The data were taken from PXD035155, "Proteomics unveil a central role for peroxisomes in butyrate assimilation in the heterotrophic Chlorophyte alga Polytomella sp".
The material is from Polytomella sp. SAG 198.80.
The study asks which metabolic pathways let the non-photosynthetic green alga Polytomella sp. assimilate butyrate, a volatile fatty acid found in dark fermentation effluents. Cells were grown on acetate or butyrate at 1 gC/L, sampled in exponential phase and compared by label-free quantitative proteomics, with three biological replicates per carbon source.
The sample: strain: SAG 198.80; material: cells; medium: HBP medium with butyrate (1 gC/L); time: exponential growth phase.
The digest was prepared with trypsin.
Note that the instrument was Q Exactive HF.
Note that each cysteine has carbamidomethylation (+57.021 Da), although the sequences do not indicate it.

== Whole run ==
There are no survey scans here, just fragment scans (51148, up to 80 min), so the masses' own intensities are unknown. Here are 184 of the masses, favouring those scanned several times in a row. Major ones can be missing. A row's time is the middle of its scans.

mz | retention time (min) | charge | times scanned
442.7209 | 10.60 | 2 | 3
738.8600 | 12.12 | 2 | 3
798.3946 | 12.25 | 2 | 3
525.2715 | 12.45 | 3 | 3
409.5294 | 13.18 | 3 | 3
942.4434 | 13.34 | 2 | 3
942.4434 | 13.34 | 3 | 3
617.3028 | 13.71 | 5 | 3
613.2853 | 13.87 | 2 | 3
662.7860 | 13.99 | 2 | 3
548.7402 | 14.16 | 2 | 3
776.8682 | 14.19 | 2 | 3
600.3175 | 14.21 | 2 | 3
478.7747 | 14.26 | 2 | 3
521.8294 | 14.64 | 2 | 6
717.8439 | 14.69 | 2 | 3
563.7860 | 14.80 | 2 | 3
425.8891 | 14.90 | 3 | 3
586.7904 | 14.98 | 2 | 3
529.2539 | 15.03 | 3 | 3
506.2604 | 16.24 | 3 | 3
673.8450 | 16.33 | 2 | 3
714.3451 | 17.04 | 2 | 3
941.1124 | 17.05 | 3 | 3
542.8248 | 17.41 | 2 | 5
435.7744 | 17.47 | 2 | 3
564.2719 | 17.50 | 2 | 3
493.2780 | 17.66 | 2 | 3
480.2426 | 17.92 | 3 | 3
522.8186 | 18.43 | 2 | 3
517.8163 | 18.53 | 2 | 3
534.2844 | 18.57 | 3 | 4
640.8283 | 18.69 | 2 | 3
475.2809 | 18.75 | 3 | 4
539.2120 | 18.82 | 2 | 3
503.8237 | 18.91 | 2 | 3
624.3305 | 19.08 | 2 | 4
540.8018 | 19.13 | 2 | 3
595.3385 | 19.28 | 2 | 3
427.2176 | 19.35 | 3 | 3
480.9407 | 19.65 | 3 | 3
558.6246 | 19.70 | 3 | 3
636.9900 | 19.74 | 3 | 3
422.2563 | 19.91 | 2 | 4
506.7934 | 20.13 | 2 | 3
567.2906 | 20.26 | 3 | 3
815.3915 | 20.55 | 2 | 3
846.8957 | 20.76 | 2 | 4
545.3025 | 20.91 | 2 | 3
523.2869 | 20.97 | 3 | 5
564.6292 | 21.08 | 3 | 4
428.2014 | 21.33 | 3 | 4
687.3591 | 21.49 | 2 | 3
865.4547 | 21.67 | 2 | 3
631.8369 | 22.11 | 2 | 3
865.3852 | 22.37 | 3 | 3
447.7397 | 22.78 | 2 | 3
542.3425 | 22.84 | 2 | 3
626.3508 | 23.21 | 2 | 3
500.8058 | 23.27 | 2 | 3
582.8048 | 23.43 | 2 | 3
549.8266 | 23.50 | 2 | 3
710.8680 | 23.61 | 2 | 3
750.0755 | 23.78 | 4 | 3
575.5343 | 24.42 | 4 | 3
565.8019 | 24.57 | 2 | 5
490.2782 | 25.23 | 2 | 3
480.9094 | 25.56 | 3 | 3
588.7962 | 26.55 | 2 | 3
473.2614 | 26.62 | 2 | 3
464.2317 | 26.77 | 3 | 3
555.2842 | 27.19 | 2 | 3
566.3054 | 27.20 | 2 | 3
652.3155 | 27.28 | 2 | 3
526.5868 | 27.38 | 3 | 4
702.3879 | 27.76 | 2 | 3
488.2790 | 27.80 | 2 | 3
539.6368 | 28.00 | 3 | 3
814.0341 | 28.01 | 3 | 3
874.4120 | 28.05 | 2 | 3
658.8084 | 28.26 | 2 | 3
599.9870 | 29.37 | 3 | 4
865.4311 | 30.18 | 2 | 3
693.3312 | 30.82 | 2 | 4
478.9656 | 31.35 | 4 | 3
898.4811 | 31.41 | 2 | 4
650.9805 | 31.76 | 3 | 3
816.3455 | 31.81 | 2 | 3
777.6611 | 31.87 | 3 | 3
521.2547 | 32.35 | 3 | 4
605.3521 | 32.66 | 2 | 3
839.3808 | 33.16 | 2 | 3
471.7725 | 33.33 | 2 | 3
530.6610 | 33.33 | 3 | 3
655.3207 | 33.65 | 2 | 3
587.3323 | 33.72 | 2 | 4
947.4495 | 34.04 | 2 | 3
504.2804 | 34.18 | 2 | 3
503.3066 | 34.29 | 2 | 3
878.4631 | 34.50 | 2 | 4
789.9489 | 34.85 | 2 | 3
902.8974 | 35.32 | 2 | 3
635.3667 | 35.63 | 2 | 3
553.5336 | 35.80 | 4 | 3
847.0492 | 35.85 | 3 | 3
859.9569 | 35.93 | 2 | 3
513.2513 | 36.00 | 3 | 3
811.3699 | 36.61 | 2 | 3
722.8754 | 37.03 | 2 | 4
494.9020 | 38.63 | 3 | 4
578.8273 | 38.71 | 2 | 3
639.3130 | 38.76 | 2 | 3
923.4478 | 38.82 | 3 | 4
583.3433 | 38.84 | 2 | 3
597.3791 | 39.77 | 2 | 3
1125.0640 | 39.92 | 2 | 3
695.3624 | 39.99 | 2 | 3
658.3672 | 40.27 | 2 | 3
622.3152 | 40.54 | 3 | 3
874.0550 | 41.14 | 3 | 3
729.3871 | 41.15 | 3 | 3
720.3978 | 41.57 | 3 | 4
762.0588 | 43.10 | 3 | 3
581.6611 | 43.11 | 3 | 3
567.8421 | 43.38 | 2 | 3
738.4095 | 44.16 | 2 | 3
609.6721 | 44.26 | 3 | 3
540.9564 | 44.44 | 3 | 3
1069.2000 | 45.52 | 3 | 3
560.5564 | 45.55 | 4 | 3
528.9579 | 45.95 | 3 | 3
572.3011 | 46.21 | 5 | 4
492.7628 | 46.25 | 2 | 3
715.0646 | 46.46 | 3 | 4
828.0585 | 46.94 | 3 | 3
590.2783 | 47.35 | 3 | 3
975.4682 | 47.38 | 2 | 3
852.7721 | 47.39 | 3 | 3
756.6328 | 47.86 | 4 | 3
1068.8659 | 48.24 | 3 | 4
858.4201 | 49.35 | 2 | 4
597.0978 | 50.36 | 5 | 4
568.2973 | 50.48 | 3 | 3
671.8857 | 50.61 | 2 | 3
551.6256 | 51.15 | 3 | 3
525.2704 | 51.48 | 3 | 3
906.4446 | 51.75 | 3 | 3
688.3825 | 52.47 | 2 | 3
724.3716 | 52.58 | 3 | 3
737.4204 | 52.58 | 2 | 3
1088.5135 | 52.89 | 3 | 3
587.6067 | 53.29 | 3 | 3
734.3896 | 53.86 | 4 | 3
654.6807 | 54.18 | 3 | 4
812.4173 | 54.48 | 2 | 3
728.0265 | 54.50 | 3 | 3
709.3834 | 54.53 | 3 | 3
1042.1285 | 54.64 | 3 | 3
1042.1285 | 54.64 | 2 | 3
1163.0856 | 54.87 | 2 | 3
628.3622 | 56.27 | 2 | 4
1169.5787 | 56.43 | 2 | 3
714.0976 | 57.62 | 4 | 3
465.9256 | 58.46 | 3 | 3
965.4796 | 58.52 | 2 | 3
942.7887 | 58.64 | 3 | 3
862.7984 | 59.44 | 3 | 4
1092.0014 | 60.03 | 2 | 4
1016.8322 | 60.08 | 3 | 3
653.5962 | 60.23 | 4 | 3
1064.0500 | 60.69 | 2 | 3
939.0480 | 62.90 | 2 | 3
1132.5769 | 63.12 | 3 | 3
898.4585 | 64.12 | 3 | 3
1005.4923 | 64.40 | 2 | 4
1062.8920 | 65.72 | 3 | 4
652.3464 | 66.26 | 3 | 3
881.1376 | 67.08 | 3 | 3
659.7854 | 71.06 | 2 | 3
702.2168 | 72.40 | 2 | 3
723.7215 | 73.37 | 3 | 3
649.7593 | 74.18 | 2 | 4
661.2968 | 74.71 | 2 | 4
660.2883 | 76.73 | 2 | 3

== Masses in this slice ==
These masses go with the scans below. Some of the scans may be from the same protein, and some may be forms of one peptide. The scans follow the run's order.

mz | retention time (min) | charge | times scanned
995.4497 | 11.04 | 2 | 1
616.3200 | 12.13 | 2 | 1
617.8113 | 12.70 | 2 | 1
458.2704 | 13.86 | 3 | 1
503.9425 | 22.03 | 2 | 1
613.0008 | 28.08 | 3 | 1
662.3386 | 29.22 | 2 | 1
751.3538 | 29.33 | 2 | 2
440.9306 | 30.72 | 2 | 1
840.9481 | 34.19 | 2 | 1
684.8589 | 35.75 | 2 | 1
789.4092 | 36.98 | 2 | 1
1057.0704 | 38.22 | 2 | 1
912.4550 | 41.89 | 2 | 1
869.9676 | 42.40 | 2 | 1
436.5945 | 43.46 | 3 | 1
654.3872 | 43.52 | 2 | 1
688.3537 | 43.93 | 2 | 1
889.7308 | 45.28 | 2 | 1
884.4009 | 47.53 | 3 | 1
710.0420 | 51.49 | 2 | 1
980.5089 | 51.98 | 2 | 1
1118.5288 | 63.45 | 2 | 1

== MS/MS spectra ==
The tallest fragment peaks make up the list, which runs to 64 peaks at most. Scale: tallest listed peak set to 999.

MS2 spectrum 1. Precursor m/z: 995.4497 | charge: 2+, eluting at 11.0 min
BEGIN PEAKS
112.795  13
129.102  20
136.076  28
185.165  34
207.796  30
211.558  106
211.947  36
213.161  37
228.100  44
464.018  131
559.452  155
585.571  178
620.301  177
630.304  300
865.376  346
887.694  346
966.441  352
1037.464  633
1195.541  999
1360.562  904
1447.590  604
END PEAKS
Peptide matches:
- IVSENSGEEEAQSPEEQK | 60%
- SSASSSSTVSAATTGSAAEDSK at M+1 | 15%
The fragments do not clearly separate these candidates.
Source protein: Uncharacterized protein (PPAR00522_LOCUS3861, A0A7S0YBK4, Polytomella parva), if the peptide is right
Annotated peaks, taking the likeliest candidate:
BEGIN PEAKS
112.795  13 ?
129.102  20 y1-H2O
136.076  28 ?
185.165  34 a2
207.796  30 ?
211.558  106 ?
211.947  36 ?
213.161  37 b2
228.100  44 ?
464.018  131 ?
559.452  155 ?
585.571  178 ?
620.301  177 ?
630.304  300 b6
865.376  346 ?
887.694  346 ?
966.441  352 ?
1037.464  633 ?
1195.541  999 ?
1360.562  904 b13
1447.590  604 y13
END PEAKS

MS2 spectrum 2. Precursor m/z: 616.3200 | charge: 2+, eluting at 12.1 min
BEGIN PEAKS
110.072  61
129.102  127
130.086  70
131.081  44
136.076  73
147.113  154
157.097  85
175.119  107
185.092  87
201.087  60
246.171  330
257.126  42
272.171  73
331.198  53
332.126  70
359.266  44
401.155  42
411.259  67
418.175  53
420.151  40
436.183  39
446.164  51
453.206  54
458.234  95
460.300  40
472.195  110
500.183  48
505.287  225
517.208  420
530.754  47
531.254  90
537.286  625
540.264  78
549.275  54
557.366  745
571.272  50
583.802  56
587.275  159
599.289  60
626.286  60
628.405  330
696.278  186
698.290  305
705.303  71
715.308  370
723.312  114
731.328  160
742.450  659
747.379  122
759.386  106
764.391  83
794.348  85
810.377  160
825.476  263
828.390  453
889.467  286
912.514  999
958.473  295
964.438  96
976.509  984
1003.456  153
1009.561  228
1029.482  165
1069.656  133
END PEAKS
Peptide matches:
- SAPSM(ox)NAPTIVK | 99%
Source protein: MSP domain-containing protein (PPAR00522_LOCUS792, A0A7S0UMP2, Polytomella parva)
Annotated peaks:
BEGIN PEAKS
110.072  61 ?
129.102  127 y1-H2O
130.086  70 y1-NH3
131.081  44 a2
136.076  73 ?
147.113  154 y1
157.097  85 ?
175.119  107 ?
185.092  87 ?
201.087  60 ?
246.171  330 ?
257.126  42 ?
272.171  73 ?
331.198  53 ?
332.126  70 PSM(ox) internal
359.266  44 y3
401.155  42 ?
411.259  67 PTIV internal
418.175  53 ?
420.151  40 SM(ox)NA internal
436.183  39 ?
446.164  51 ?
453.206  54 ?
458.234  95 ?
460.300  40 ?
472.195  110 ?
500.183  48 ?
505.287  225 y10-CH4SO^2
517.208  420 PSM(ox)NA internal
530.754  47 ?
531.254  90 ?
537.286  625 y10^2
540.264  78 ?
549.275  54 ?
557.366  745 y5
571.272  50 ?
583.802  56 ?
587.275  159 ?
599.289  60 ?
626.286  60 ?
628.405  330 y6
696.278  186 ?
698.290  305 ?
705.303  71 ?
715.308  370 ?
723.312  114 ?
731.328  160 ?
742.450  659 y7
747.379  122 ?
759.386  106 ?
764.391  83 ?
794.348  85 ?
810.377  160 ?
825.476  263 ?
828.390  453 ?
889.467  286 ?
912.514  999 y9-CH4SO
958.473  295 ?
964.438  96 ?
976.509  984 y9
1003.456  153 ?
1009.561  228 y10-CH4SO
1029.482  165 ?
1069.656  133 ?
END PEAKS

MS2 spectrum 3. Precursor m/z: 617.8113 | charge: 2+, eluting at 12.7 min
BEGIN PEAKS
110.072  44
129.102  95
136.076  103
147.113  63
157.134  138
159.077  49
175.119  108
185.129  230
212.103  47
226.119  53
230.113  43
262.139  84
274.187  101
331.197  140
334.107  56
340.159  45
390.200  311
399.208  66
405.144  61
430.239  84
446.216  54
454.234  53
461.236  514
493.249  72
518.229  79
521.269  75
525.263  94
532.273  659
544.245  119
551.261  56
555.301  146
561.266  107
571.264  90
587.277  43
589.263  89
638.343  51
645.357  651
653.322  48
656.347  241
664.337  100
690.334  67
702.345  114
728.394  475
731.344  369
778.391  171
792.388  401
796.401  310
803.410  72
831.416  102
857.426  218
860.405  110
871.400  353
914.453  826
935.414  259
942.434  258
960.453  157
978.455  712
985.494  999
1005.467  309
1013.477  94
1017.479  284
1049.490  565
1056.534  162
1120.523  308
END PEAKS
Peptide matches:
- LAAGEM(ox)LAAGADK at M+1 | 99%
Source protein: Oxysterol-binding protein (PPAR00522_LOCUS22186, A0A7S0VRR3, Polytomella parva)
Annotated peaks:
BEGIN PEAKS
110.072  44 ?
129.102  95 y1-H2O
136.076  103 ?
147.113  63 y1
157.134  138 a2
159.077  49 ?
175.119  108 ?
185.129  230 b2
212.103  47 ?
226.119  53 ?
230.113  43 ?
262.139  84 y2
274.187  101 ?
331.197  140 ?
334.107  56 GEM(ox) internal
340.159  45 ?
390.200  311 y4
399.208  66 ?
405.144  61 AGEM(ox) internal
430.239  84 ?
446.216  54 ?
454.234  53 ?
461.236  514 y5
493.249  72 ?
518.229  79 ?
521.269  75 ?
525.263  94 b6-CH4SO
532.273  659 y6
544.245  119 ?
551.261  56 ?
555.301  146 ?
561.266  107 a6
571.264  90 b6-H2O
587.277  43 ?
589.263  89 b6
638.343  51 ?
645.357  651 y7
653.322  48 ?
656.347  241 ?
664.337  100 ?
690.334  67 ?
702.345  114 b7
728.394  475 y8-CH4SO
731.344  369 ?
778.391  171 ?
792.388  401 y8
796.401  310 ?
803.410  72 ?
831.416  102 ?
857.426  218 ?
860.405  110 ?
871.400  353 ?
914.453  826 y10-CH4SO
935.414  259 ?
942.434  258 ?
960.453  157 y10-H2O
978.455  712 y10
985.494  999 y11-CH4SO
1005.467  309 ?
1013.477  94 ?
1017.479  284 ?
1049.490  565 y11
1056.534  162 y12-CH4SO
1120.523  308 y12
END PEAKS

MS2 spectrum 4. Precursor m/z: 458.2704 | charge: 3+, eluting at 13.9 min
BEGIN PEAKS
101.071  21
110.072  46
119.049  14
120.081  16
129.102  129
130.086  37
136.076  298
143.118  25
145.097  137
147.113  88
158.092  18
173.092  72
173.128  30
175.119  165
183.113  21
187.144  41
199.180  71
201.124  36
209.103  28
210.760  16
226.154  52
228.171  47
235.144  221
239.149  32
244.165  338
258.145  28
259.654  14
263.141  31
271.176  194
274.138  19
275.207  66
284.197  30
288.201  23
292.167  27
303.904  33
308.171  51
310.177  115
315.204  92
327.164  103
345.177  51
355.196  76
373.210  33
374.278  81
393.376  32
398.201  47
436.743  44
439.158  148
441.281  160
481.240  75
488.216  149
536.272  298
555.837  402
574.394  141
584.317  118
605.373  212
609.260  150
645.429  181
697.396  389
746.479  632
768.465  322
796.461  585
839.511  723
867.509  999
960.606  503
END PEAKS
Peptide matches:
- YVVRPSSGIVAPK | 80%
Source protein: MSP domain-containing protein (PPAR00522_LOCUS792, A0A7S0UMP2, Polytomella parva), if the peptide is right
Annotated peaks:
BEGIN PEAKS
101.071  21 ?
110.072  46 ?
119.049  14 ?
120.081  16 ?
129.102  129 y1-H2O
130.086  37 y1-NH3
136.076  298 Y immonium
143.118  25 ?
145.097  137 ?
147.113  88 y1
158.092  18 ?
173.092  72 ?
173.128  30 ?
175.119  165 ?
183.113  21 ?
187.144  41 ?
199.180  71 ?
201.124  36 ?
209.103  28 ?
210.760  16 ?
226.154  52 y2-H2O
228.171  47 ?
235.144  221 a2
239.149  32 ?
244.165  338 y2
258.145  28 ?
259.654  14 b4^2
263.141  31 b2
271.176  194 ?
274.138  19 ?
275.207  66 ?
284.197  30 ?
288.201  23 ?
292.167  27 ?
303.904  33 ?
308.171  51 ?
310.177  115 ?
315.204  92 y3
327.164  103 ?
345.177  51 ?
355.196  76 ?
373.210  33 ?
374.278  81 ?
393.376  32 ?
398.201  47 ?
436.743  44 ?
439.158  148 ?
441.281  160 ?
481.240  75 ?
488.216  149 ?
536.272  298 ?
555.837  402 y11^2
574.394  141 ?
584.317  118 ?
605.373  212 y12^2
609.260  150 ?
645.429  181 ?
697.396  389 ?
746.479  632 ?
768.465  322 ?
796.461  585 ?
839.511  723 ?
867.509  999 ?
960.606  503 ?
END PEAKS

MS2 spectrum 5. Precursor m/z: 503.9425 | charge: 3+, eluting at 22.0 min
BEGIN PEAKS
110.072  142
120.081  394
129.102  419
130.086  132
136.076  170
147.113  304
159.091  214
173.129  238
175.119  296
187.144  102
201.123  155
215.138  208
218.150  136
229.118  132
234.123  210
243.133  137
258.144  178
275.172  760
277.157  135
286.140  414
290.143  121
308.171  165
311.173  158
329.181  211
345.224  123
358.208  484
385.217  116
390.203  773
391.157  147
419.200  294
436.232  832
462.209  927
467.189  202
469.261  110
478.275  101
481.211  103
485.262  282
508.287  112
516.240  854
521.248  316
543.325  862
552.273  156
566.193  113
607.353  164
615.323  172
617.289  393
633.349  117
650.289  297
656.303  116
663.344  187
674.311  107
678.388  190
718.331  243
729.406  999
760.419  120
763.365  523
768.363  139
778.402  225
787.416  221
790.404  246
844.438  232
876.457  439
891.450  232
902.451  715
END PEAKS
Peptide matches:
- SLAVHVALTTPEDR at M+1 | 99%
Source protein: Amidinotransferase (PPAR00522_LOCUS52, A0A7S0UIB9, Polytomella parva)
Annotated peaks:
BEGIN PEAKS
110.072  142 H immonium
120.081  394 ?
129.102  419 ?
130.086  132 ?
136.076  170 ?
147.113  304 ?
159.091  214 ?
173.129  238 a2
175.119  296 y1
187.144  102 ?
201.123  155 b2
215.138  208 ?
218.150  136 ?
229.118  132 ?
234.123  210 ?
243.133  137 ?
258.144  178 ?
275.172  760 ?
277.157  135 ?
286.140  414 ?
290.143  121 y2
308.171  165 ?
311.173  158 ?
329.181  211 ?
345.224  123 ?
358.208  484 ?
385.217  116 ?
390.203  773 ?
391.157  147 ?
419.200  294 ?
436.232  832 ?
462.209  927 ?
467.189  202 ?
469.261  110 ?
478.275  101 ?
481.211  103 ?
485.262  282 ?
508.287  112 b5
516.240  854 y4
521.248  316 ?
543.325  862 ?
552.273  156 ?
566.193  113 ?
607.353  164 b6
615.323  172 ?
617.289  393 y5
633.349  117 ?
650.289  297 ?
656.303  116 ?
663.344  187 ?
674.311  107 ?
678.388  190 b7
718.331  243 y6
729.406  999 ?
760.419  120 ?
763.365  523 ?
768.363  139 ?
778.402  225 ?
787.416  221 ?
790.404  246 ?
844.438  232 ?
876.457  439 ?
891.450  232 ?
902.451  715 y8
END PEAKS

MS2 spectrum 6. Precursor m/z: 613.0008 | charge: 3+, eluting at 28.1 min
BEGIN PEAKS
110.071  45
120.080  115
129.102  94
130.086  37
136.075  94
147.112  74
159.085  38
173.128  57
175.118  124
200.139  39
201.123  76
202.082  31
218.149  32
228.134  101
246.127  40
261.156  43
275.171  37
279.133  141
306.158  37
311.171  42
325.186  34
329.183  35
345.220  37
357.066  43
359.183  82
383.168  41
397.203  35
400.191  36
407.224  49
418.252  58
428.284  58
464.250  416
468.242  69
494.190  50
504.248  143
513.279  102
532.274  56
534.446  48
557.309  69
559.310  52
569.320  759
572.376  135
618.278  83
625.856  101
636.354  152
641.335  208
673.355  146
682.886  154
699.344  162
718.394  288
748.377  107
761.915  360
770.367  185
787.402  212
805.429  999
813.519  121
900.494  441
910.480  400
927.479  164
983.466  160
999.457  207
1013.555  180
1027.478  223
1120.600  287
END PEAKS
Peptide matches:
- LNSSANIPLPLPSDSRR | 99%
Source protein: Oxysterol-binding protein (PPAR00522_LOCUS22186, A0A7S0VRR3, Polytomella parva)
Annotated peaks:
BEGIN PEAKS
110.071  45 ?
120.080  115 ?
129.102  94 ?
130.086  37 ?
136.075  94 ?
147.112  74 ?
159.085  38 ?
173.128  57 ?
175.118  124 y1
200.139  39 a2
201.123  76 ?
202.082  31 NS internal
218.149  32 ?
228.134  101 b2
246.127  40 ?
261.156  43 ?
275.171  37 ?
279.133  141 ?
306.158  37 ?
311.171  42 ?
325.186  34 NIP internal
329.183  35 ?
345.220  37 ?
357.066  43 ?
359.183  82 y6^2
383.168  41 ?
397.203  35 ?
400.191  36 ?
407.224  49 ?
418.252  58 y3
428.284  58 ?
464.250  416 y8^2
468.242  69 ?
494.190  50 ?
504.248  143 ?
513.279  102 ?
532.274  56 ?
534.446  48 ?
557.309  69 ?
559.310  52 ?
569.320  759 y10^2
572.376  135 ?
618.278  83 ?
625.856  101 y11^2
636.354  152 ?
641.335  208 ?
673.355  146 ?
682.886  154 y12^2
699.344  162 y6-H2O
718.394  288 y13^2
748.377  107 ?
761.915  360 y14^2
770.367  185 ?
787.402  212 ?
805.429  999 y15^2
813.519  121 ?
900.494  441 ?
910.480  400 y8-NH3
927.479  164 y8
983.466  160 ?
999.457  207 ?
1013.555  180 ?
1027.478  223 ?
1120.600  287 y10-NH3
END PEAKS

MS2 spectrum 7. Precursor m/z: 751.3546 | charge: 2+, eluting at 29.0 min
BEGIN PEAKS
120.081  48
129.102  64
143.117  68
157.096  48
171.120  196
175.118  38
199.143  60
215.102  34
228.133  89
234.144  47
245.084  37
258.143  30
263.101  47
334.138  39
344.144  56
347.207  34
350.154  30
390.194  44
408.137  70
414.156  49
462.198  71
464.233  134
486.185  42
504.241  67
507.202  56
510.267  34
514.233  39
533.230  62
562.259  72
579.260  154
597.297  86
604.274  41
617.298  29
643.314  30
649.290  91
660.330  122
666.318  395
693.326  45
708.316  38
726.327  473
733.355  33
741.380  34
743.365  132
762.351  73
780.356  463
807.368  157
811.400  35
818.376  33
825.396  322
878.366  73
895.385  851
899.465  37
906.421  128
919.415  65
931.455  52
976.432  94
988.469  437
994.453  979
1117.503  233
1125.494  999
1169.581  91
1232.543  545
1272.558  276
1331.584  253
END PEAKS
Peptide matches:
- AVVDEYVFDTESK | 99%
Source protein: Amidinotransferase (PPAR00522_LOCUS52, A0A7S0UIB9, Polytomella parva)
Annotated peaks:
BEGIN PEAKS
120.081  48 F immonium
129.102  64 y1-H2O
143.117  68 a2
157.096  48 ?
171.120  196 ?
175.118  38 ?
199.143  60 ?
215.102  34 ?
228.133  89 ?
234.144  47 y2
245.084  37 ?
258.143  30 ?
263.101  47 ?
334.138  39 ?
344.144  56 VDE internal
347.207  34 ?
350.154  30 ?
390.194  44 ?
408.137  70 DEY internal
414.156  49 ?
462.198  71 ?
464.233  134 y4
486.185  42 ?
504.241  67 ?
507.202  56 ?
510.267  34 ?
514.233  39 ?
533.230  62 ?
562.259  72 ?
579.260  154 y5
597.297  86 ?
604.274  41 ?
617.298  29 ?
643.314  30 ?
649.290  91 ?
660.330  122 ?
666.318  395 ?
693.326  45 ?
708.316  38 y6-H2O
726.327  473 y6
733.355  33 ?
741.380  34 ?
743.365  132 ?
762.351  73 ?
780.356  463 ?
807.368  157 ?
811.400  35 ?
818.376  33 ?
825.396  322 y7
878.366  73 ?
895.385  851 ?
899.465  37 ?
906.421  128 ?
919.415  65 ?
931.455  52 ?
976.432  94 ?
988.469  437 ?
994.453  979 ?
1117.503  233 y9
1125.494  999 ?
1169.581  91 ?
1232.543  545 ?
1272.558  276 ?
1331.584  253 y11
END PEAKS
Likely co-fragmented peptide: VVISAPSNDAPM(ox)FVM(ox)GVNNEK [z=3] - 199.143 = b2 | 390.194 = y3 | 504.241 = y4 | 660.330 = y6 | 807.368 = y7

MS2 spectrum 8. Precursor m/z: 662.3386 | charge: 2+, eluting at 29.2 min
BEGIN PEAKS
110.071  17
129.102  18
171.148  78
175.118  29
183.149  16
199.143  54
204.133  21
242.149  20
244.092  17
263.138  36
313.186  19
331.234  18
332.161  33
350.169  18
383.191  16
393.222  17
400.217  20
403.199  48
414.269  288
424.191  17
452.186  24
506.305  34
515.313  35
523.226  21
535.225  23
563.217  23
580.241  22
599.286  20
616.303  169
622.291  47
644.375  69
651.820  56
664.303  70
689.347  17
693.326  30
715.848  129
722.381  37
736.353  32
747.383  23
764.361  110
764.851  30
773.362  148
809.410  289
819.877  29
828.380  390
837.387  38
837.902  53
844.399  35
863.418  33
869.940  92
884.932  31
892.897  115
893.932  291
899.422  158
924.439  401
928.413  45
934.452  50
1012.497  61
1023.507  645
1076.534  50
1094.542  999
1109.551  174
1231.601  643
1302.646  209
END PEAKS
Peptide matches: unknown

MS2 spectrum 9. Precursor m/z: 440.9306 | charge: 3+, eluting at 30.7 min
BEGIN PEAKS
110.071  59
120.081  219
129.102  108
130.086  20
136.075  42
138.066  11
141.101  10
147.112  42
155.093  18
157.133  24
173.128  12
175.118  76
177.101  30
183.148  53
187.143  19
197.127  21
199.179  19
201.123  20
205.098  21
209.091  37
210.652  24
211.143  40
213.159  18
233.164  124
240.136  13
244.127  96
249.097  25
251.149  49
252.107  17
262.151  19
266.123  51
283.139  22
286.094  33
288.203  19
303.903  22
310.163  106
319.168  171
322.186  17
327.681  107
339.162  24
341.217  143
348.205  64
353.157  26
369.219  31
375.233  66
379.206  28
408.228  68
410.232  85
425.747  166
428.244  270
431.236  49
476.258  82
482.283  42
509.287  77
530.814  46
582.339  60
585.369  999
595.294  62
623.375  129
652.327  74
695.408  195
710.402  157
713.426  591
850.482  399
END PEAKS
Peptide matches:
- LFPLHQPLLSR | 99%
Source protein: Ribosomal RNA-processing protein 12-like conserved domain-containing protein (PPAR00522_LOCUS19090, A0A7S0VI80, Polytomella parva)
Annotated peaks:
BEGIN PEAKS
110.071  59 H immonium
120.081  219 F immonium
129.102  108 ?
130.086  20 ?
136.075  42 ?
138.066  11 ?
141.101  10 ?
147.112  42 ?
155.093  18 ?
157.133  24 ?
173.128  12 LS-CO internal
175.118  76 y1
177.101  30 ?
183.148  53 PL-CO internal
187.143  19 ?
197.127  21 ?
199.179  19 ?
201.123  20 LS internal
205.098  21 ?
209.091  37 ?
210.652  24 ?
211.143  40 PL internal
213.159  18 ?
233.164  124 a2
240.136  13 ?
244.127  96 ?
249.097  25 ?
251.149  49 LH internal
252.107  17 ?
262.151  19 y2
266.123  51 HQ internal
283.139  22 ?
286.094  33 ?
288.203  19 ?
303.903  22 ?
310.163  106 ?
319.168  171 ?
322.186  17 ?
327.681  107 ?
339.162  24 ?
341.217  143 ?
348.205  64 ?
353.157  26 ?
369.219  31 ?
375.233  66 y3
379.206  28 LHQ internal
408.228  68 b7-H2O^2
410.232  85 ?
425.747  166 y7^2
428.244  270 ?
431.236  49 ?
476.258  82 PLHQ internal
482.283  42 y8^2
509.287  77 ?
530.814  46 y9^2
582.339  60 ?
585.369  999 y5
595.294  62 ?
623.375  129 ?
652.327  74 ?
695.408  195 ?
710.402  157 ?
713.426  591 y6
850.482  399 y7
END PEAKS

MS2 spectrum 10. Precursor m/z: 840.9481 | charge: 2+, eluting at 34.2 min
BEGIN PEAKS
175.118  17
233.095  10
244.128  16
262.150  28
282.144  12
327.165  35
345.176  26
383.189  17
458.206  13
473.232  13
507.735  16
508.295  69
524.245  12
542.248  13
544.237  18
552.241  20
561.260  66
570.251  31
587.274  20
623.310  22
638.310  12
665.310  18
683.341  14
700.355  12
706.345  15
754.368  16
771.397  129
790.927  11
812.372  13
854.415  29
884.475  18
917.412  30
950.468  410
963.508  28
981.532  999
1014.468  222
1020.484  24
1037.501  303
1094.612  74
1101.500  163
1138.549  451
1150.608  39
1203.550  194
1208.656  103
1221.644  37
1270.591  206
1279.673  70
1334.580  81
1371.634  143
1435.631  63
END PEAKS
Compared with scan 6, this peptide measures about 156.10 Da lighter. Recurring here: that scan's y1. Shifted by that mass: scan 6's y3 to 262.150 (y2 here), y8 to 771.397 (y7 here).
Peptide matches:
- LNSSANIPLPLPSDSR | 99%
Source protein: Oxysterol-binding protein (PPAR00522_LOCUS22186, A0A7S0VRR3, Polytomella parva)
Annotated peaks:
BEGIN PEAKS
175.118  17 y1
233.095  10 ?
244.128  16 ?
262.150  28 y2
282.144  12 ?
327.165  35 ?
345.176  26 ?
383.189  17 ?
458.206  13 ?
473.232  13 b5
507.735  16 ?
508.295  69 ?
524.245  12 ?
542.248  13 ?
544.237  18 y5-NH3
552.241  20 ?
561.260  66 y5
570.251  31 b6-NH3
587.274  20 b6
623.310  22 ?
638.310  12 ?
665.310  18 ?
683.341  14 b7-NH3
700.355  12 b7
706.345  15 ?
754.368  16 y7-NH3
771.397  129 y7
790.927  11 ?
812.372  13 ?
854.415  29 ?
884.475  18 y8
917.412  30 ?
950.468  410 ?
963.508  28 y9-H2O
981.532  999 y9
1014.468  222 ?
1020.484  24 ?
1037.501  303 ?
1094.612  74 y10
1101.500  163 ?
1138.549  451 ?
1150.608  39 ?
1203.550  194 ?
1208.656  103 y11
1221.644  37 ?
1270.591  206 ?
1279.673  70 y12
1334.580  81 ?
1371.634  143 ?
1435.631  63 ?
END PEAKS
Likely co-fragmented peptide: AAVSM(ox)TSPFM(ox)DAYVR [z=2] - 623.310 = y5 | 917.412 = y7 | 1014.468 = y8 | 1101.500 = y9

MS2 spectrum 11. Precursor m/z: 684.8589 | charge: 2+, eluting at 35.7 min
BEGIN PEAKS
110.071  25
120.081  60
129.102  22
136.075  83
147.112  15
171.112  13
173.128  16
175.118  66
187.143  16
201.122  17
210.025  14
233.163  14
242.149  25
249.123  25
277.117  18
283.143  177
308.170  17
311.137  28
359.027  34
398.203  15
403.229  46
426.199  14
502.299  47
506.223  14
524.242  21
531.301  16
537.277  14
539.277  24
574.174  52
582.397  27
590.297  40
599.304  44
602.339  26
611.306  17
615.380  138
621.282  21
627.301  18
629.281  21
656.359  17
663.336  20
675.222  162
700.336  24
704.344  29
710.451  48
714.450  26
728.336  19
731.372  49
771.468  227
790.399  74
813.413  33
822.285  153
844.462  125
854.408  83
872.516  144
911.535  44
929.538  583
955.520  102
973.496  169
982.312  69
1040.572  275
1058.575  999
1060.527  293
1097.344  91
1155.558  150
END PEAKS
Peptide matches:
- YFEGTGVLVIDR | 99%
Source protein: Amidinotransferase (PPAR00522_LOCUS52, A0A7S0UIB9, Polytomella parva)
Annotated peaks:
BEGIN PEAKS
110.071  25 ?
120.081  60 F immonium
129.102  22 ?
136.075  83 Y immonium
147.112  15 ?
171.112  13 ?
173.128  16 ?
175.118  66 y1
187.143  16 ?
201.122  17 ?
210.025  14 ?
233.163  14 ?
242.149  25 ?
249.123  25 FE-CO internal
277.117  18 FE internal
283.143  177 a2
308.170  17 ?
311.137  28 b2
359.027  34 ?
398.203  15 ?
403.229  46 y3
426.199  14 ?
502.299  47 y4
506.223  14 ?
524.242  21 ?
531.301  16 ?
537.277  14 ?
539.277  24 ?
574.174  52 ?
582.397  27 ?
590.297  40 ?
599.304  44 ?
602.339  26 ?
611.306  17 ?
615.380  138 y5
621.282  21 ?
627.301  18 ?
629.281  21 ?
656.359  17 ?
663.336  20 ?
675.222  162 ?
700.336  24 ?
704.344  29 ?
710.451  48 ?
714.450  26 y6
728.336  19 ?
731.372  49 ?
771.468  227 y7
790.399  74 ?
813.413  33 ?
822.285  153 ?
844.462  125 ?
854.408  83 ?
872.516  144 y8
911.535  44 y9-H2O
929.538  583 y9
955.520  102 ?
973.496  169 ?
982.312  69 ?
1040.572  275 y10-H2O
1058.575  999 y10
1060.527  293 ?
1097.344  91 ?
1155.558  150 ?
END PEAKS

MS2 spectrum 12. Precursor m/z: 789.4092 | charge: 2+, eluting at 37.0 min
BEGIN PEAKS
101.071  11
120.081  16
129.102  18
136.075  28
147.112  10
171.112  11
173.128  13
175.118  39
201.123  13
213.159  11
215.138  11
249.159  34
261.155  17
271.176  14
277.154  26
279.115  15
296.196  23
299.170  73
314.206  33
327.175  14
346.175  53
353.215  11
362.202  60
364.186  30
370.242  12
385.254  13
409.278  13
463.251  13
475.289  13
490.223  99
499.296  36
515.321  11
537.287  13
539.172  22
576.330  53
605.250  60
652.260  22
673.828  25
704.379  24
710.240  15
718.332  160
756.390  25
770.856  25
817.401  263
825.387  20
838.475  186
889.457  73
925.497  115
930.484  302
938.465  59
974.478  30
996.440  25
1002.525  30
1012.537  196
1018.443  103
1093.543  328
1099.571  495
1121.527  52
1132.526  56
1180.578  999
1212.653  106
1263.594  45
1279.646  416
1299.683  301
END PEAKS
Peptide matches:
- LGQVSYLVLDEADR | 99%
Source protein: RNA helicase (PPAR00522_LOCUS8497, A0A7S0YC64, Polytomella parva)
Annotated peaks:
BEGIN PEAKS
101.071  11 Q immonium
120.081  16 ?
129.102  18 ?
136.075  28 Y immonium
147.112  10 ?
171.112  11 b2
173.128  13 ?
175.118  39 y1
201.123  13 ?
213.159  11 LV internal
215.138  11 ?
249.159  34 YL-CO internal
261.155  17 ?
271.176  14 a3
277.154  26 YL internal
279.115  15 ?
296.196  23 ?
299.170  73 b3
314.206  33 ?
327.175  14 ?
346.175  53 SYL-H2O internal
353.215  11 ?
362.202  60 ?
364.186  30 SYL internal
370.242  12 ?
385.254  13 ?
409.278  13 ?
463.251  13 VSYL internal
475.289  13 ?
490.223  99 y4
499.296  36 ?
515.321  11 ?
537.287  13 ?
539.172  22 ?
576.330  53 ?
605.250  60 y5
652.260  22 ?
673.828  25 ?
704.379  24 ?
710.240  15 ?
718.332  160 y6
756.390  25 ?
770.856  25 ?
817.401  263 y7
825.387  20 ?
838.475  186 ?
889.457  73 ?
925.497  115 ?
930.484  302 y8
938.465  59 ?
974.478  30 ?
996.440  25 ?
1002.525  30 ?
1012.537  196 ?
1018.443  103 ?
1093.543  328 y9
1099.571  495 ?
1121.527  52 ?
1132.526  56 ?
1180.578  999 y10
1212.653  106 ?
1263.594  45 ?
1279.646  416 y11
1299.683  301 ?
END PEAKS

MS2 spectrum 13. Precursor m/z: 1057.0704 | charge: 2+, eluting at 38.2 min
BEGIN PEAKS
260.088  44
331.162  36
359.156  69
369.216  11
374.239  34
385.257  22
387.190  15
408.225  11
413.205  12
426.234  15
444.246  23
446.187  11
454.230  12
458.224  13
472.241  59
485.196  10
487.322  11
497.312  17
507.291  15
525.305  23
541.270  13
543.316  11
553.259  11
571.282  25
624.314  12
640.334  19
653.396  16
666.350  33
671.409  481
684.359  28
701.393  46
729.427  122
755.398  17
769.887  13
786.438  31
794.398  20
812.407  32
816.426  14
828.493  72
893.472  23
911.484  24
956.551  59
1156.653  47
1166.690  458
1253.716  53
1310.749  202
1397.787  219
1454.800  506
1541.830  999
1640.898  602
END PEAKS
Peptide matches: unknown

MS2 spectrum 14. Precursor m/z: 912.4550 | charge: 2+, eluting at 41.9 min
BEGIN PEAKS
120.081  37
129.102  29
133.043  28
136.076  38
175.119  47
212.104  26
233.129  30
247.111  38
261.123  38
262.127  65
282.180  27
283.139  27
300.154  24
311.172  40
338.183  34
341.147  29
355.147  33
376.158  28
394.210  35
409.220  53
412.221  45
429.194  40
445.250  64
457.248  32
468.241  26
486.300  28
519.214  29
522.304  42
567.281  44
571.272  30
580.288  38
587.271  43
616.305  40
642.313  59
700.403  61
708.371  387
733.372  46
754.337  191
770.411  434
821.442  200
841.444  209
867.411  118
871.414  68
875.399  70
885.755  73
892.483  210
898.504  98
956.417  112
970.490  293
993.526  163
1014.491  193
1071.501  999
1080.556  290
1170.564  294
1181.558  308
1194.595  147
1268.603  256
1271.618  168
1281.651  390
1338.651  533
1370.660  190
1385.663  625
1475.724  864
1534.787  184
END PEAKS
Peptide matches:
- NGAPVNTVGFLSAEEYR | 99%
Source protein: RNA helicase (PPAR00522_LOCUS8497, A0A7S0YC64, Polytomella parva)
Annotated peaks:
BEGIN PEAKS
120.081  37 F immonium
129.102  29 ?
133.043  28 ?
136.076  38 Y immonium
175.119  47 y1
212.104  26 ?
233.129  30 ?
247.111  38 ?
261.123  38 ?
262.127  65 ?
282.180  27 ?
283.139  27 ?
300.154  24 ?
311.172  40 PVN internal
338.183  34 y2
341.147  29 ?
355.147  33 ?
376.158  28 ?
394.210  35 ?
409.220  53 ?
412.221  45 ?
429.194  40 ?
445.250  64 ?
457.248  32 ?
468.241  26 ?
486.300  28 ?
519.214  29 ?
522.304  42 ?
567.281  44 ?
571.272  30 ?
580.288  38 ?
587.271  43 ?
616.305  40 ?
642.313  59 ?
700.403  61 ?
708.371  387 ?
733.372  46 ?
754.337  191 y6
770.411  434 ?
821.442  200 ?
841.444  209 ?
867.411  118 y7
871.414  68 ?
875.399  70 ?
885.755  73 ?
892.483  210 ?
898.504  98 ?
956.417  112 ?
970.490  293 ?
993.526  163 ?
1014.491  193 y8
1071.501  999 y9
1080.556  290 ?
1170.564  294 y10
1181.558  308 ?
1194.595  147 ?
1268.603  256 ?
1271.618  168 y11
1281.651  390 ?
1338.651  533 ?
1370.660  190 ?
1385.663  625 y12
1475.724  864 ?
1534.787  184 ?
END PEAKS

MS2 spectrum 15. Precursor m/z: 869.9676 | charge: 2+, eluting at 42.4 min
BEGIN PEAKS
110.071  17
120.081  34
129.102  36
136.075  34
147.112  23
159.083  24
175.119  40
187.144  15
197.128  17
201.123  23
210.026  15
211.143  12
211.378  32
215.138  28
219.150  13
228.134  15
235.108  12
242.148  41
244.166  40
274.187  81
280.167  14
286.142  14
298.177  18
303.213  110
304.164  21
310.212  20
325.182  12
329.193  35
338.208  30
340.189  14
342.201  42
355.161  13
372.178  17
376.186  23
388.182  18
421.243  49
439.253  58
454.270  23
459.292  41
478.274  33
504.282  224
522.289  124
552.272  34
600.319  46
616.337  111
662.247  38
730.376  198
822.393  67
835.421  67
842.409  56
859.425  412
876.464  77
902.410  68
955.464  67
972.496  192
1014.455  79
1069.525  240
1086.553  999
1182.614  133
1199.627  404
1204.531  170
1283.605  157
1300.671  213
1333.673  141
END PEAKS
Peptide matches:
- (pyro)-QLLTTLNIENPTDKR | 99%
Source protein: MSP domain-containing protein (PPAR00522_LOCUS792, A0A7S0UMP2, Polytomella parva)
Annotated peaks:
BEGIN PEAKS
110.071  17 ?
120.081  34 ?
129.102  36 ?
136.075  34 ?
147.112  23 ?
159.083  24 ?
175.119  40 y1
187.144  15 LT-CO internal
197.128  17 a2
201.123  23 ?
210.026  15 ?
211.143  12 ?
211.378  32 ?
215.138  28 LT internal
219.150  13 ?
228.134  15 LN internal
235.108  12 ?
242.148  41 ?
244.166  40 ?
274.187  81 ?
280.167  14 ?
286.142  14 ?
298.177  18 ?
303.213  110 y2
304.164  21 ?
310.212  20 a3
325.182  12 ?
329.193  35 ?
338.208  30 b3
340.189  14 ?
342.201  42 ?
355.161  13 ?
372.178  17 ?
376.186  23 ?
388.182  18 ?
421.243  49 b4-H2O
439.253  58 b4
454.270  23 ?
459.292  41 ?
478.274  33 ?
504.282  224 ?
522.289  124 b5-H2O
552.272  34 ?
600.319  46 y10^2
616.337  111 y5
662.247  38 ?
730.376  198 y6
822.393  67 ?
835.421  67 ?
842.409  56 y7-NH3
859.425  412 y7
876.464  77 ?
902.410  68 ?
955.464  67 y8-NH3
972.496  192 y8
1014.455  79 ?
1069.525  240 y9-NH3
1086.553  999 y9
1182.614  133 y10-NH3
1199.627  404 y10
1204.531  170 ?
1283.605  157 ?
1300.671  213 y11
1333.673  141 ?
END PEAKS

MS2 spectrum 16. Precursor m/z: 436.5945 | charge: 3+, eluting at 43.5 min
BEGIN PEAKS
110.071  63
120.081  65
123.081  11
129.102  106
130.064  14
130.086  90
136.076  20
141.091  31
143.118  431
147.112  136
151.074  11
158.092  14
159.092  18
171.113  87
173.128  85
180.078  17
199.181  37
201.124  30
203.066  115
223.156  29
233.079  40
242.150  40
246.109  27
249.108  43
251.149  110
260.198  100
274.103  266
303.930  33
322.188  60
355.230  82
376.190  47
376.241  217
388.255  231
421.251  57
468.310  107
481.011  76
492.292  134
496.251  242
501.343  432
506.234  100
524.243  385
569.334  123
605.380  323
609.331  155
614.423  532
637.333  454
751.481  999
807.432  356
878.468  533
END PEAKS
Peptide matches:
- AVSDALHLLGALK | 99%
Source protein: Ribosomal RNA-processing protein 12-like conserved domain-containing protein (PPAR00522_LOCUS19090, A0A7S0VI80, Polytomella parva)
Annotated peaks:
BEGIN PEAKS
110.071  63 H immonium
120.081  65 ?
123.081  11 ?
129.102  106 y1-H2O
130.064  14 ?
130.086  90 y1-NH3
136.076  20 ?
141.091  31 ?
143.118  431 a2
147.112  136 y1
151.074  11 ?
158.092  14 ?
159.092  18 ?
171.113  87 b2
173.128  85 ?
180.078  17 ?
199.181  37 ?
201.124  30 ?
203.066  115 SD internal
223.156  29 LH-CO internal
233.079  40 ?
242.150  40 LGA internal
246.109  27 ?
249.108  43 ?
251.149  110 LH internal
260.198  100 y2
274.103  266 SDA internal
303.930  33 ?
322.188  60 ALH internal
355.230  82 LLGA internal
376.190  47 ?
376.241  217 y7^2
388.255  231 y4
421.251  57 ?
468.310  107 y9^2
481.011  76 ?
492.292  134 ?
496.251  242 ?
501.343  432 y5
506.234  100 ?
524.243  385 ?
569.334  123 y11^2
605.380  323 ?
609.331  155 ?
614.423  532 y6
637.333  454 ?
751.481  999 y7
807.432  356 b8
878.468  533 ?
END PEAKS

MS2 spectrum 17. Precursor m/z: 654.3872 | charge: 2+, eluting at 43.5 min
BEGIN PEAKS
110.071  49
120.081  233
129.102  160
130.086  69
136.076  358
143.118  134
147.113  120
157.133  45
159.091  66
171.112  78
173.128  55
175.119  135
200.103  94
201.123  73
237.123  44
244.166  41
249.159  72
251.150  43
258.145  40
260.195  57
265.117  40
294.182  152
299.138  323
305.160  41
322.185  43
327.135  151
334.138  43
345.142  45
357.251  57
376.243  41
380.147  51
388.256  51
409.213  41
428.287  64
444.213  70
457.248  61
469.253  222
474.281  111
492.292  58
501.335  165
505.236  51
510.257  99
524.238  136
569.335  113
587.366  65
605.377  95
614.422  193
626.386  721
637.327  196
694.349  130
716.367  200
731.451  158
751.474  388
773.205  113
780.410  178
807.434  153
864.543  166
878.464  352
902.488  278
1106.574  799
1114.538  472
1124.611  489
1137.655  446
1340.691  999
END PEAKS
The same neutral mass as scan 16, in a different charge state and at about the same time. The peaks in common include that scan's y1, y2, y4, y5, y6, y7, y7^2 and y11^2.
Peptide matches:
- AVSDALHLLGALK | 99%
Source protein: Ribosomal RNA-processing protein 12-like conserved domain-containing protein (PPAR00522_LOCUS19090, A0A7S0VI80, Polytomella parva)
Annotated peaks:
BEGIN PEAKS
110.071  49 H immonium
120.081  233 ?
129.102  160 y1-H2O
130.086  69 y1-NH3
136.076  358 ?
143.118  134 a2
147.113  120 y1
157.133  45 ?
159.091  66 ?
171.112  78 b2
173.128  55 ?
175.119  135 ?
200.103  94 ?
201.123  73 ?
237.123  44 ?
244.166  41 ?
249.159  72 ?
251.150  43 ?
258.145  40 b3
260.195  57 y2
265.117  40 ?
294.182  152 ?
299.138  323 ?
305.160  41 ?
322.185  43 ALH internal
327.135  151 ?
334.138  43 ?
345.142  45 ?
357.251  57 ?
376.243  41 y7^2
380.147  51 ?
388.256  51 y4
409.213  41 ?
428.287  64 ?
444.213  70 b5
457.248  61 ?
469.253  222 ?
474.281  111 ?
492.292  58 ?
501.335  165 y5
505.236  51 ?
510.257  99 ?
524.238  136 ?
569.335  113 y11^2
587.366  65 ?
605.377  95 ?
614.422  193 y6
626.386  721 ?
637.327  196 ?
694.349  130 b7
716.367  200 ?
731.451  158 ?
751.474  388 y7
773.205  113 ?
780.410  178 ?
807.434  153 b8
864.543  166 ?
878.464  352 ?
902.488  278 ?
1106.574  799 ?
1114.538  472 ?
1124.611  489 ?
1137.655  446 y11
1340.691  999 ?
END PEAKS

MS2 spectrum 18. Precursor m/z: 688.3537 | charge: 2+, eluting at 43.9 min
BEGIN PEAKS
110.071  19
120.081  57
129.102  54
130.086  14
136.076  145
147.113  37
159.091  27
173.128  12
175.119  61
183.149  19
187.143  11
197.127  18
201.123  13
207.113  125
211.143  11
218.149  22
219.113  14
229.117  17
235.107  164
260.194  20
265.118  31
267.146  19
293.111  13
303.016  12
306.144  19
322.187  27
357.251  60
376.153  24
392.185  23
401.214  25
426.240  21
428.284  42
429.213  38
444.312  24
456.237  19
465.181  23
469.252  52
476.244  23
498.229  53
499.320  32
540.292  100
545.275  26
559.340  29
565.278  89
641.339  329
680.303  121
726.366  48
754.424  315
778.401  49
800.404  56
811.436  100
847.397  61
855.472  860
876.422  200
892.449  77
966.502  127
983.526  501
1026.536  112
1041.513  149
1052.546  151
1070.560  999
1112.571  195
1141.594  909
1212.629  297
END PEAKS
Peptide matches:
- YAASQTLTAFFR | 99%
Source protein: Ribosomal RNA-processing protein 12-like conserved domain-containing protein (PPAR00522_LOCUS19090, A0A7S0VI80, Polytomella parva)
Annotated peaks:
BEGIN PEAKS
110.071  19 ?
120.081  57 F immonium
129.102  54 ?
130.086  14 ?
136.076  145 Y immonium
147.113  37 ?
159.091  27 ?
173.128  12 ?
175.119  61 y1
183.149  19 ?
187.143  11 ?
197.127  18 ?
201.123  13 ?
207.113  125 a2
211.143  11 ?
218.149  22 ?
219.113  14 AF internal
229.117  17 ?
235.107  164 b2
260.194  20 ?
265.118  31 ?
267.146  19 ?
293.111  13 ?
303.016  12 ?
306.144  19 b3
322.187  27 y2
357.251  60 ?
376.153  24 ?
392.185  23 ?
401.214  25 ?
426.240  21 ?
428.284  42 ?
429.213  38 ?
444.312  24 ?
456.237  19 ?
465.181  23 ?
469.252  52 y3
476.244  23 ?
498.229  53 ?
499.320  32 ?
540.292  100 y4
545.275  26 ?
559.340  29 ?
565.278  89 ?
641.339  329 y5
680.303  121 ?
726.366  48 ?
754.424  315 y6
778.401  49 ?
800.404  56 ?
811.436  100 ?
847.397  61 ?
855.472  860 y7
876.422  200 ?
892.449  77 ?
966.502  127 y8-NH3
983.526  501 y8
1026.536  112 ?
1041.513  149 ?
1052.546  151 y9-H2O
1070.560  999 y9
1112.571  195 ?
1141.594  909 y10
1212.629  297 y11
END PEAKS
Likely co-fragmented peptide: SKYWDPVYEDAM(ox)DLIAK [z=3] - 147.113 = y1 | 218.149 = y2 | 559.340 = y5 | 565.278 = b4 | 680.303 = b5 | 876.422 = b7

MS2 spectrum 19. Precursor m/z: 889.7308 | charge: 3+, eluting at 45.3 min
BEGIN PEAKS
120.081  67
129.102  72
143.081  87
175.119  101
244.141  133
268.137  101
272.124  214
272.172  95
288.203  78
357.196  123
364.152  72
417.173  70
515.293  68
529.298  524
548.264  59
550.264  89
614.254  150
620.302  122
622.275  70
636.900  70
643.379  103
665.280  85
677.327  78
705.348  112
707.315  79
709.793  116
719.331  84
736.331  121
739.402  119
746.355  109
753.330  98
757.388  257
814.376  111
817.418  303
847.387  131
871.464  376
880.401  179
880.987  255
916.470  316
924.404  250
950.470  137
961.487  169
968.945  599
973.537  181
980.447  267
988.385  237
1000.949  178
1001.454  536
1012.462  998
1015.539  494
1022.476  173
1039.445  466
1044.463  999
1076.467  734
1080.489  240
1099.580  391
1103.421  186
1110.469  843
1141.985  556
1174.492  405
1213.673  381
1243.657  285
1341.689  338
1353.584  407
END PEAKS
Peptide matches:
- AAEIMEYTDLLDKADSTADM(ox)YER | 90%
Source protein: Oxysterol-binding protein (PPAR00522_LOCUS22186, A0A7S0VRR3, Polytomella parva)
Annotated peaks:
BEGIN PEAKS
120.081  67 ?
129.102  72 ?
143.081  87 b2
175.119  101 y1
244.141  133 ?
268.137  101 ?
272.124  214 b3
272.172  95 ?
288.203  78 ?
357.196  123 ?
364.152  72 ?
417.173  70 ?
515.293  68 ?
529.298  524 ?
548.264  59 ?
550.264  89 ?
614.254  150 y4
620.302  122 ?
622.275  70 ?
636.900  70 ?
643.379  103 ?
665.280  85 y5-CH4SO
677.327  78 ?
705.348  112 ?
707.315  79 ?
709.793  116 ?
719.331  84 ?
736.331  121 ?
739.402  119 ?
746.355  109 ?
753.330  98 ?
757.388  257 ?
814.376  111 ?
817.418  303 ?
847.387  131 ?
871.464  376 ?
880.401  179 ?
880.987  255 ?
916.470  316 ?
924.404  250 y8-CH4SO
950.470  137 ?
961.487  169 ?
968.945  599 ?
973.537  181 ?
980.447  267 ?
988.385  237 y8
1000.949  178 ?
1001.454  536 ?
1012.462  998 ?
1015.539  494 ?
1022.476  173 ?
1039.445  466 ?
1044.463  999 y18-CH4SO^2
1076.467  734 y18^2
1080.489  240 ?
1099.580  391 ?
1103.421  186 y9
1110.469  843 y10-CH4SO
1141.985  556 y19^2
1174.492  405 ?
1213.673  381 ?
1243.657  285 ?
1341.689  338 ?
1353.584  407 y12-CH4SO
END PEAKS

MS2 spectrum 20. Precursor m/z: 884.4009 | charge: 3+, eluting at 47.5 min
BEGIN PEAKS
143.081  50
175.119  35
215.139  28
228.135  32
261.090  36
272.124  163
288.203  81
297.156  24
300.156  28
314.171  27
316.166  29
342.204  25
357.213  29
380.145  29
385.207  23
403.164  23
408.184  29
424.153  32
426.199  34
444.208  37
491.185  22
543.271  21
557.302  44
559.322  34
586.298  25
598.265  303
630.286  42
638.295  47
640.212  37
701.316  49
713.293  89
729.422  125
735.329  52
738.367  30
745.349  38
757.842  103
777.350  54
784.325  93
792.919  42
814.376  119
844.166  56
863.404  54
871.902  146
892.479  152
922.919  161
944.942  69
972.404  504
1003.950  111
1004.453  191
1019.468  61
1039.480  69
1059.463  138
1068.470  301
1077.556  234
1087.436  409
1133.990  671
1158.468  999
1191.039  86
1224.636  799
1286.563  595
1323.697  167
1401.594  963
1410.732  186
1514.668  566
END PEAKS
Compared with scan 19, this peptide measures about 15.99 Da lighter. The peaks in common include that scan's b2, b3 and y1. Moved by the same mass, divided by the ion's charge: scan 19's y4 to 598.265, y8 to 972.404, y9 to 1087.436, y18^2 to 1068.470, y19^2 to 1133.990.
Peptide matches:
- AAEIMEYTDLLDKADSTADMYER | 99%
Source protein: Oxysterol-binding protein (PPAR00522_LOCUS22186, A0A7S0VRR3, Polytomella parva)
Annotated peaks:
BEGIN PEAKS
143.081  50 b2
175.119  35 y1
215.139  28 ?
228.135  32 ?
261.090  36 ME internal
272.124  163 b3
288.203  81 ?
297.156  24 ?
300.156  28 ?
314.171  27 AEI internal
316.166  29 ?
342.204  25 DLL internal
357.213  29 a4
380.145  29 YTD internal
385.207  23 b4
403.164  23 ?
408.184  29 ?
424.153  32 MEY internal
426.199  34 ?
444.208  37 ?
491.185  22 ?
543.271  21 ?
557.302  44 ?
559.322  34 ?
586.298  25 ?
598.265  303 y4
630.286  42 ?
638.295  47 ?
640.212  37 ?
701.316  49 ?
713.293  89 y5
729.422  125 ?
735.329  52 ?
738.367  30 b13-H2O^2
745.349  38 ?
757.842  103 y13^2
777.350  54 ?
784.325  93 y6
792.919  42 ?
814.376  119 y14^2
844.166  56 ?
863.404  54 ?
871.902  146 y15^2
892.479  152 ?
922.919  161 ?
944.942  69 ?
972.404  504 y8
1003.950  111 y17^2
1004.453  191 y17^2 iso1
1019.468  61 ?
1039.480  69 ?
1059.463  138 y18-H2O^2
1068.470  301 y18^2
1077.556  234 ?
1087.436  409 y9
1133.990  671 y19^2
1158.468  999 y10
1191.039  86 ?
1224.636  799 ?
1286.563  595 y11
1323.697  167 ?
1401.594  963 y12
1410.732  186 ?
1514.668  566 y13
END PEAKS

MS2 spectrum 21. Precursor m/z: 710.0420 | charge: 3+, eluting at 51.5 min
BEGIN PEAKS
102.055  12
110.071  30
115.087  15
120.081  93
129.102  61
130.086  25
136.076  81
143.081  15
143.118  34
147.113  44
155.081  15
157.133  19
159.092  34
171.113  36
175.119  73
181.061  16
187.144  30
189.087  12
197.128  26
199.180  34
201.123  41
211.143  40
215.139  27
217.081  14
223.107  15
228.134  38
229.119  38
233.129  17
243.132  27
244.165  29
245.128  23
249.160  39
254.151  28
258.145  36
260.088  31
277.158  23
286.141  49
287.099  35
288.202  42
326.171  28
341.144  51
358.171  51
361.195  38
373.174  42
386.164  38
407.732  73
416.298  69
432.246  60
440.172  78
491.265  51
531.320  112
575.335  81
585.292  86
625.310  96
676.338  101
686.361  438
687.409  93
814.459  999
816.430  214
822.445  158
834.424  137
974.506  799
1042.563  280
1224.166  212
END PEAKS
Peptide matches:
- GDNVAVISGDLISAEGVVEGVK | 70%
Source protein: KOW domain-containing protein (PPAR00522_LOCUS4964, A0A7S0UT54, Polytomella parva), if the peptide is right
Annotated peaks:
BEGIN PEAKS
102.055  12 E immonium
110.071  30 ?
115.087  15 ?
120.081  93 ?
129.102  61 y1-H2O
130.086  25 y1-NH3
136.076  81 ?
143.081  15 ?
143.118  34 ?
147.113  44 y1
155.081  15 ?
157.133  19 ?
159.092  34 ?
171.113  36 ?
175.119  73 ?
181.061  16 ?
187.144  30 ?
189.087  12 ?
197.128  26 ?
199.180  34 ?
201.123  41 ?
211.143  40 ?
215.139  27 ?
217.081  14 ?
223.107  15 ?
228.134  38 ?
229.119  38 ?
233.129  17 ?
243.132  27 ?
244.165  29 ?
245.128  23 ?
249.160  39 ?
254.151  28 ?
258.145  36 ISG internal
260.088  31 SGD internal
277.158  23 ?
286.141  49 GDL internal
287.099  35 b3
288.202  42 ?
326.171  28 ?
341.144  51 ?
358.171  51 a4
361.195  38 ?
373.174  42 ISGD internal
386.164  38 b4
407.732  73 ?
416.298  69 ?
432.246  60 y4
440.172  78 b5-NH3
491.265  51 ?
531.320  112 y5
575.335  81 ?
585.292  86 ?
625.310  96 ?
676.338  101 ?
686.361  438 ?
687.409  93 y7
814.459  999 ?
816.430  214 y8
822.445  158 ?
834.424  137 ?
974.506  799 y10
1042.563  280 ?
1224.166  212 ?
END PEAKS

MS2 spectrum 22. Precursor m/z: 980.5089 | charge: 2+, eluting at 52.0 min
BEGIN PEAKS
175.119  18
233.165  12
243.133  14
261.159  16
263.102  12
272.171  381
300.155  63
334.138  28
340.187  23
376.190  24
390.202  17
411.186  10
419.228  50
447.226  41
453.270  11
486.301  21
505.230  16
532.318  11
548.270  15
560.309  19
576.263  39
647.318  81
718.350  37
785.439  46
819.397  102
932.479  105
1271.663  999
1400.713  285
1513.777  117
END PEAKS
Peptide matches:
- LADFLEPEIITAPYDPR | 99%
Source protein: Uncharacterized protein (PPAR00522_LOCUS17535, A0A7S0VJ52, Polytomella parva)
Annotated peaks:
BEGIN PEAKS
175.119  18 y1
233.165  12 FL-CO internal
243.133  14 LE internal
261.159  16 FL internal
263.102  12 DF internal
272.171  381 y2
300.155  63 b3
334.138  28 ADF internal
340.187  23 LEP internal
376.190  24 ?
390.202  17 FLE internal
411.186  10 ?
419.228  50 a4
447.226  41 b4
453.270  11 PEII internal
486.301  21 ?
505.230  16 DFLE internal
532.318  11 ?
548.270  15 ?
560.309  19 b5
576.263  39 ?
647.318  81 y5
718.350  37 y6
785.439  46 ?
819.397  102 y7
932.479  105 y8
1271.663  999 y11
1400.713  285 y12
1513.777  117 y13
END PEAKS

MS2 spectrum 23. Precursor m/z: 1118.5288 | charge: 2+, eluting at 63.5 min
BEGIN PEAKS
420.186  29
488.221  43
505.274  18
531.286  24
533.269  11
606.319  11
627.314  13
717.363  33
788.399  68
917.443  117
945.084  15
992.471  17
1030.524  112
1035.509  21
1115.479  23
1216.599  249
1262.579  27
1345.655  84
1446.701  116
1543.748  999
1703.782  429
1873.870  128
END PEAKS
Peptide matches:
- AYQGLCPTEWIEAWNELR | 99%
Source protein: Uncharacterized protein (PPAR00522_LOCUS17535, A0A7S0VJ52, Polytomella parva)
Annotated peaks:
BEGIN PEAKS
420.186  29 b4
488.221  43 ?
505.274  18 a5
531.286  24 y4
533.269  11 b5
606.319  11 ?
627.314  13 PTEWI internal
717.363  33 y5
788.399  68 y6
917.443  117 y7
945.084  15 ?
992.471  17 y16-H2O^2
1030.524  112 y8
1035.509  21 ?
1115.479  23 ?
1216.599  249 y9
1262.579  27 ?
1345.655  84 y10
1446.701  116 y11
1543.748  999 y12
1703.782  429 y13
1873.870  128 y15
END PEAKS

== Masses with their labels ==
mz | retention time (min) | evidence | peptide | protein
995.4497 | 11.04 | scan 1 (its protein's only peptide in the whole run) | IVSENSGEEEAQSPEEQK (uncertain) | Uncharacterized protein (A0A7S0YBK4), if the peptide is right (rests on one peptide)
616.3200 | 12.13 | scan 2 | SAPSM(ox)NAPTIVK | MSP domain-containing protein (A0A7S0UMP2)
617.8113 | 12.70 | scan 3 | LAAGEM(ox)LAAGADK at M+1 | Oxysterol-binding protein (A0A7S0VRR3)
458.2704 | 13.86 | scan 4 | YVVRPSSGIVAPK (uncertain) | MSP domain-containing protein (A0A7S0UMP2), if the peptide is right
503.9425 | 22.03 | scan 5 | SLAVHVALTTPEDR at M+1 | Amidinotransferase (A0A7S0UIB9)
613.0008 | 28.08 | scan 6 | LNSSANIPLPLPSDSRR | Oxysterol-binding protein (A0A7S0VRR3)
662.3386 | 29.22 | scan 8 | unlabelled | -
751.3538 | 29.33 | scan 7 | AVVDEYVFDTESK | Amidinotransferase (A0A7S0UIB9)
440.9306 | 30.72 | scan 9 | LFPLHQPLLSR | Ribosomal RNA-processing protein 12-like conserved domain-containing protein (A0A7S0VI80)
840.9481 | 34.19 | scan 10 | LNSSANIPLPLPSDSR | Oxysterol-binding protein (A0A7S0VRR3)
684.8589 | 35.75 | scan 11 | YFEGTGVLVIDR | Amidinotransferase (A0A7S0UIB9)
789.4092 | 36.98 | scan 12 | LGQVSYLVLDEADR | RNA helicase (A0A7S0YC64)
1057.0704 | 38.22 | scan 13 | unlabelled | -
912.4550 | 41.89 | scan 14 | NGAPVNTVGFLSAEEYR | RNA helicase (A0A7S0YC64)
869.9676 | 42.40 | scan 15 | (pyro)-QLLTTLNIENPTDKR | MSP domain-containing protein (A0A7S0UMP2)
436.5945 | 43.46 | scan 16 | AVSDALHLLGALK | Ribosomal RNA-processing protein 12-like conserved domain-containing protein (A0A7S0VI80)
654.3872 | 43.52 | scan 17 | AVSDALHLLGALK | Ribosomal RNA-processing protein 12-like conserved domain-containing protein (A0A7S0VI80)
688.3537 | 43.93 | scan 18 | YAASQTLTAFFR | Ribosomal RNA-processing protein 12-like conserved domain-containing protein (A0A7S0VI80)
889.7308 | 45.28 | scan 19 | AAEIMEYTDLLDKADSTADM(ox)YER | Oxysterol-binding protein (A0A7S0VRR3)
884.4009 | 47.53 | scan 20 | AAEIMEYTDLLDKADSTADMYER | Oxysterol-binding protein (A0A7S0VRR3)
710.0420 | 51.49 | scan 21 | GDNVAVISGDLISAEGVVEGVK (uncertain) | KOW domain-containing protein (A0A7S0UT54), if the peptide is right
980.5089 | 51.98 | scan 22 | LADFLEPEIITAPYDPR | Uncharacterized protein (A0A7S0VJ52)
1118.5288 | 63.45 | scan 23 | AYQGLCPTEWIEAWNELR | Uncharacterized protein (A0A7S0VJ52)

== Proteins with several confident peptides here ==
- Scans 2 and 15: 2 peptides of MSP domain-containing protein (PPAR00522_LOCUS792, A0A7S0UMP2, Polytomella parva). These scans cover residues 22-36 and 145-156 of its 236 residues. Scan 4 may belong here too.
- Scans 3, 6, 10, 19 and 20: 4 peptides of Oxysterol-binding protein (PPAR00522_LOCUS22186, A0A7S0VRR3, Polytomella parva). These scans cover residues 99-121, 334-350 and 357-369 of its 459 residues.
- Scans 5, 7 and 11: 3 peptides of Amidinotransferase (PPAR00522_LOCUS52, A0A7S0UIB9, Polytomella parva). These scans cover residues 109-135 and 330-341 of its 500 residues.
- Scans 9, 16, 17 and 18: 3 peptides of Ribosomal RNA-processing protein 12-like conserved domain-containing protein (PPAR00522_LOCUS19090, A0A7S0VI80, Polytomella parva). These scans cover residues 101-113, 134-144 and 236-247 of its 541 residues.
- Scans 12 and 14: 2 peptides of RNA helicase (PPAR00522_LOCUS8497, A0A7S0YC64, Polytomella parva). These scans cover residues 109-125 and 286-299 of its 543 residues.
- Scans 22 and 23: 2 peptides of Uncharacterized protein (PPAR00522_LOCUS17535, A0A7S0VJ52, Polytomella parva). These scans cover residues 44-60 and 97-114 of its 123 residues.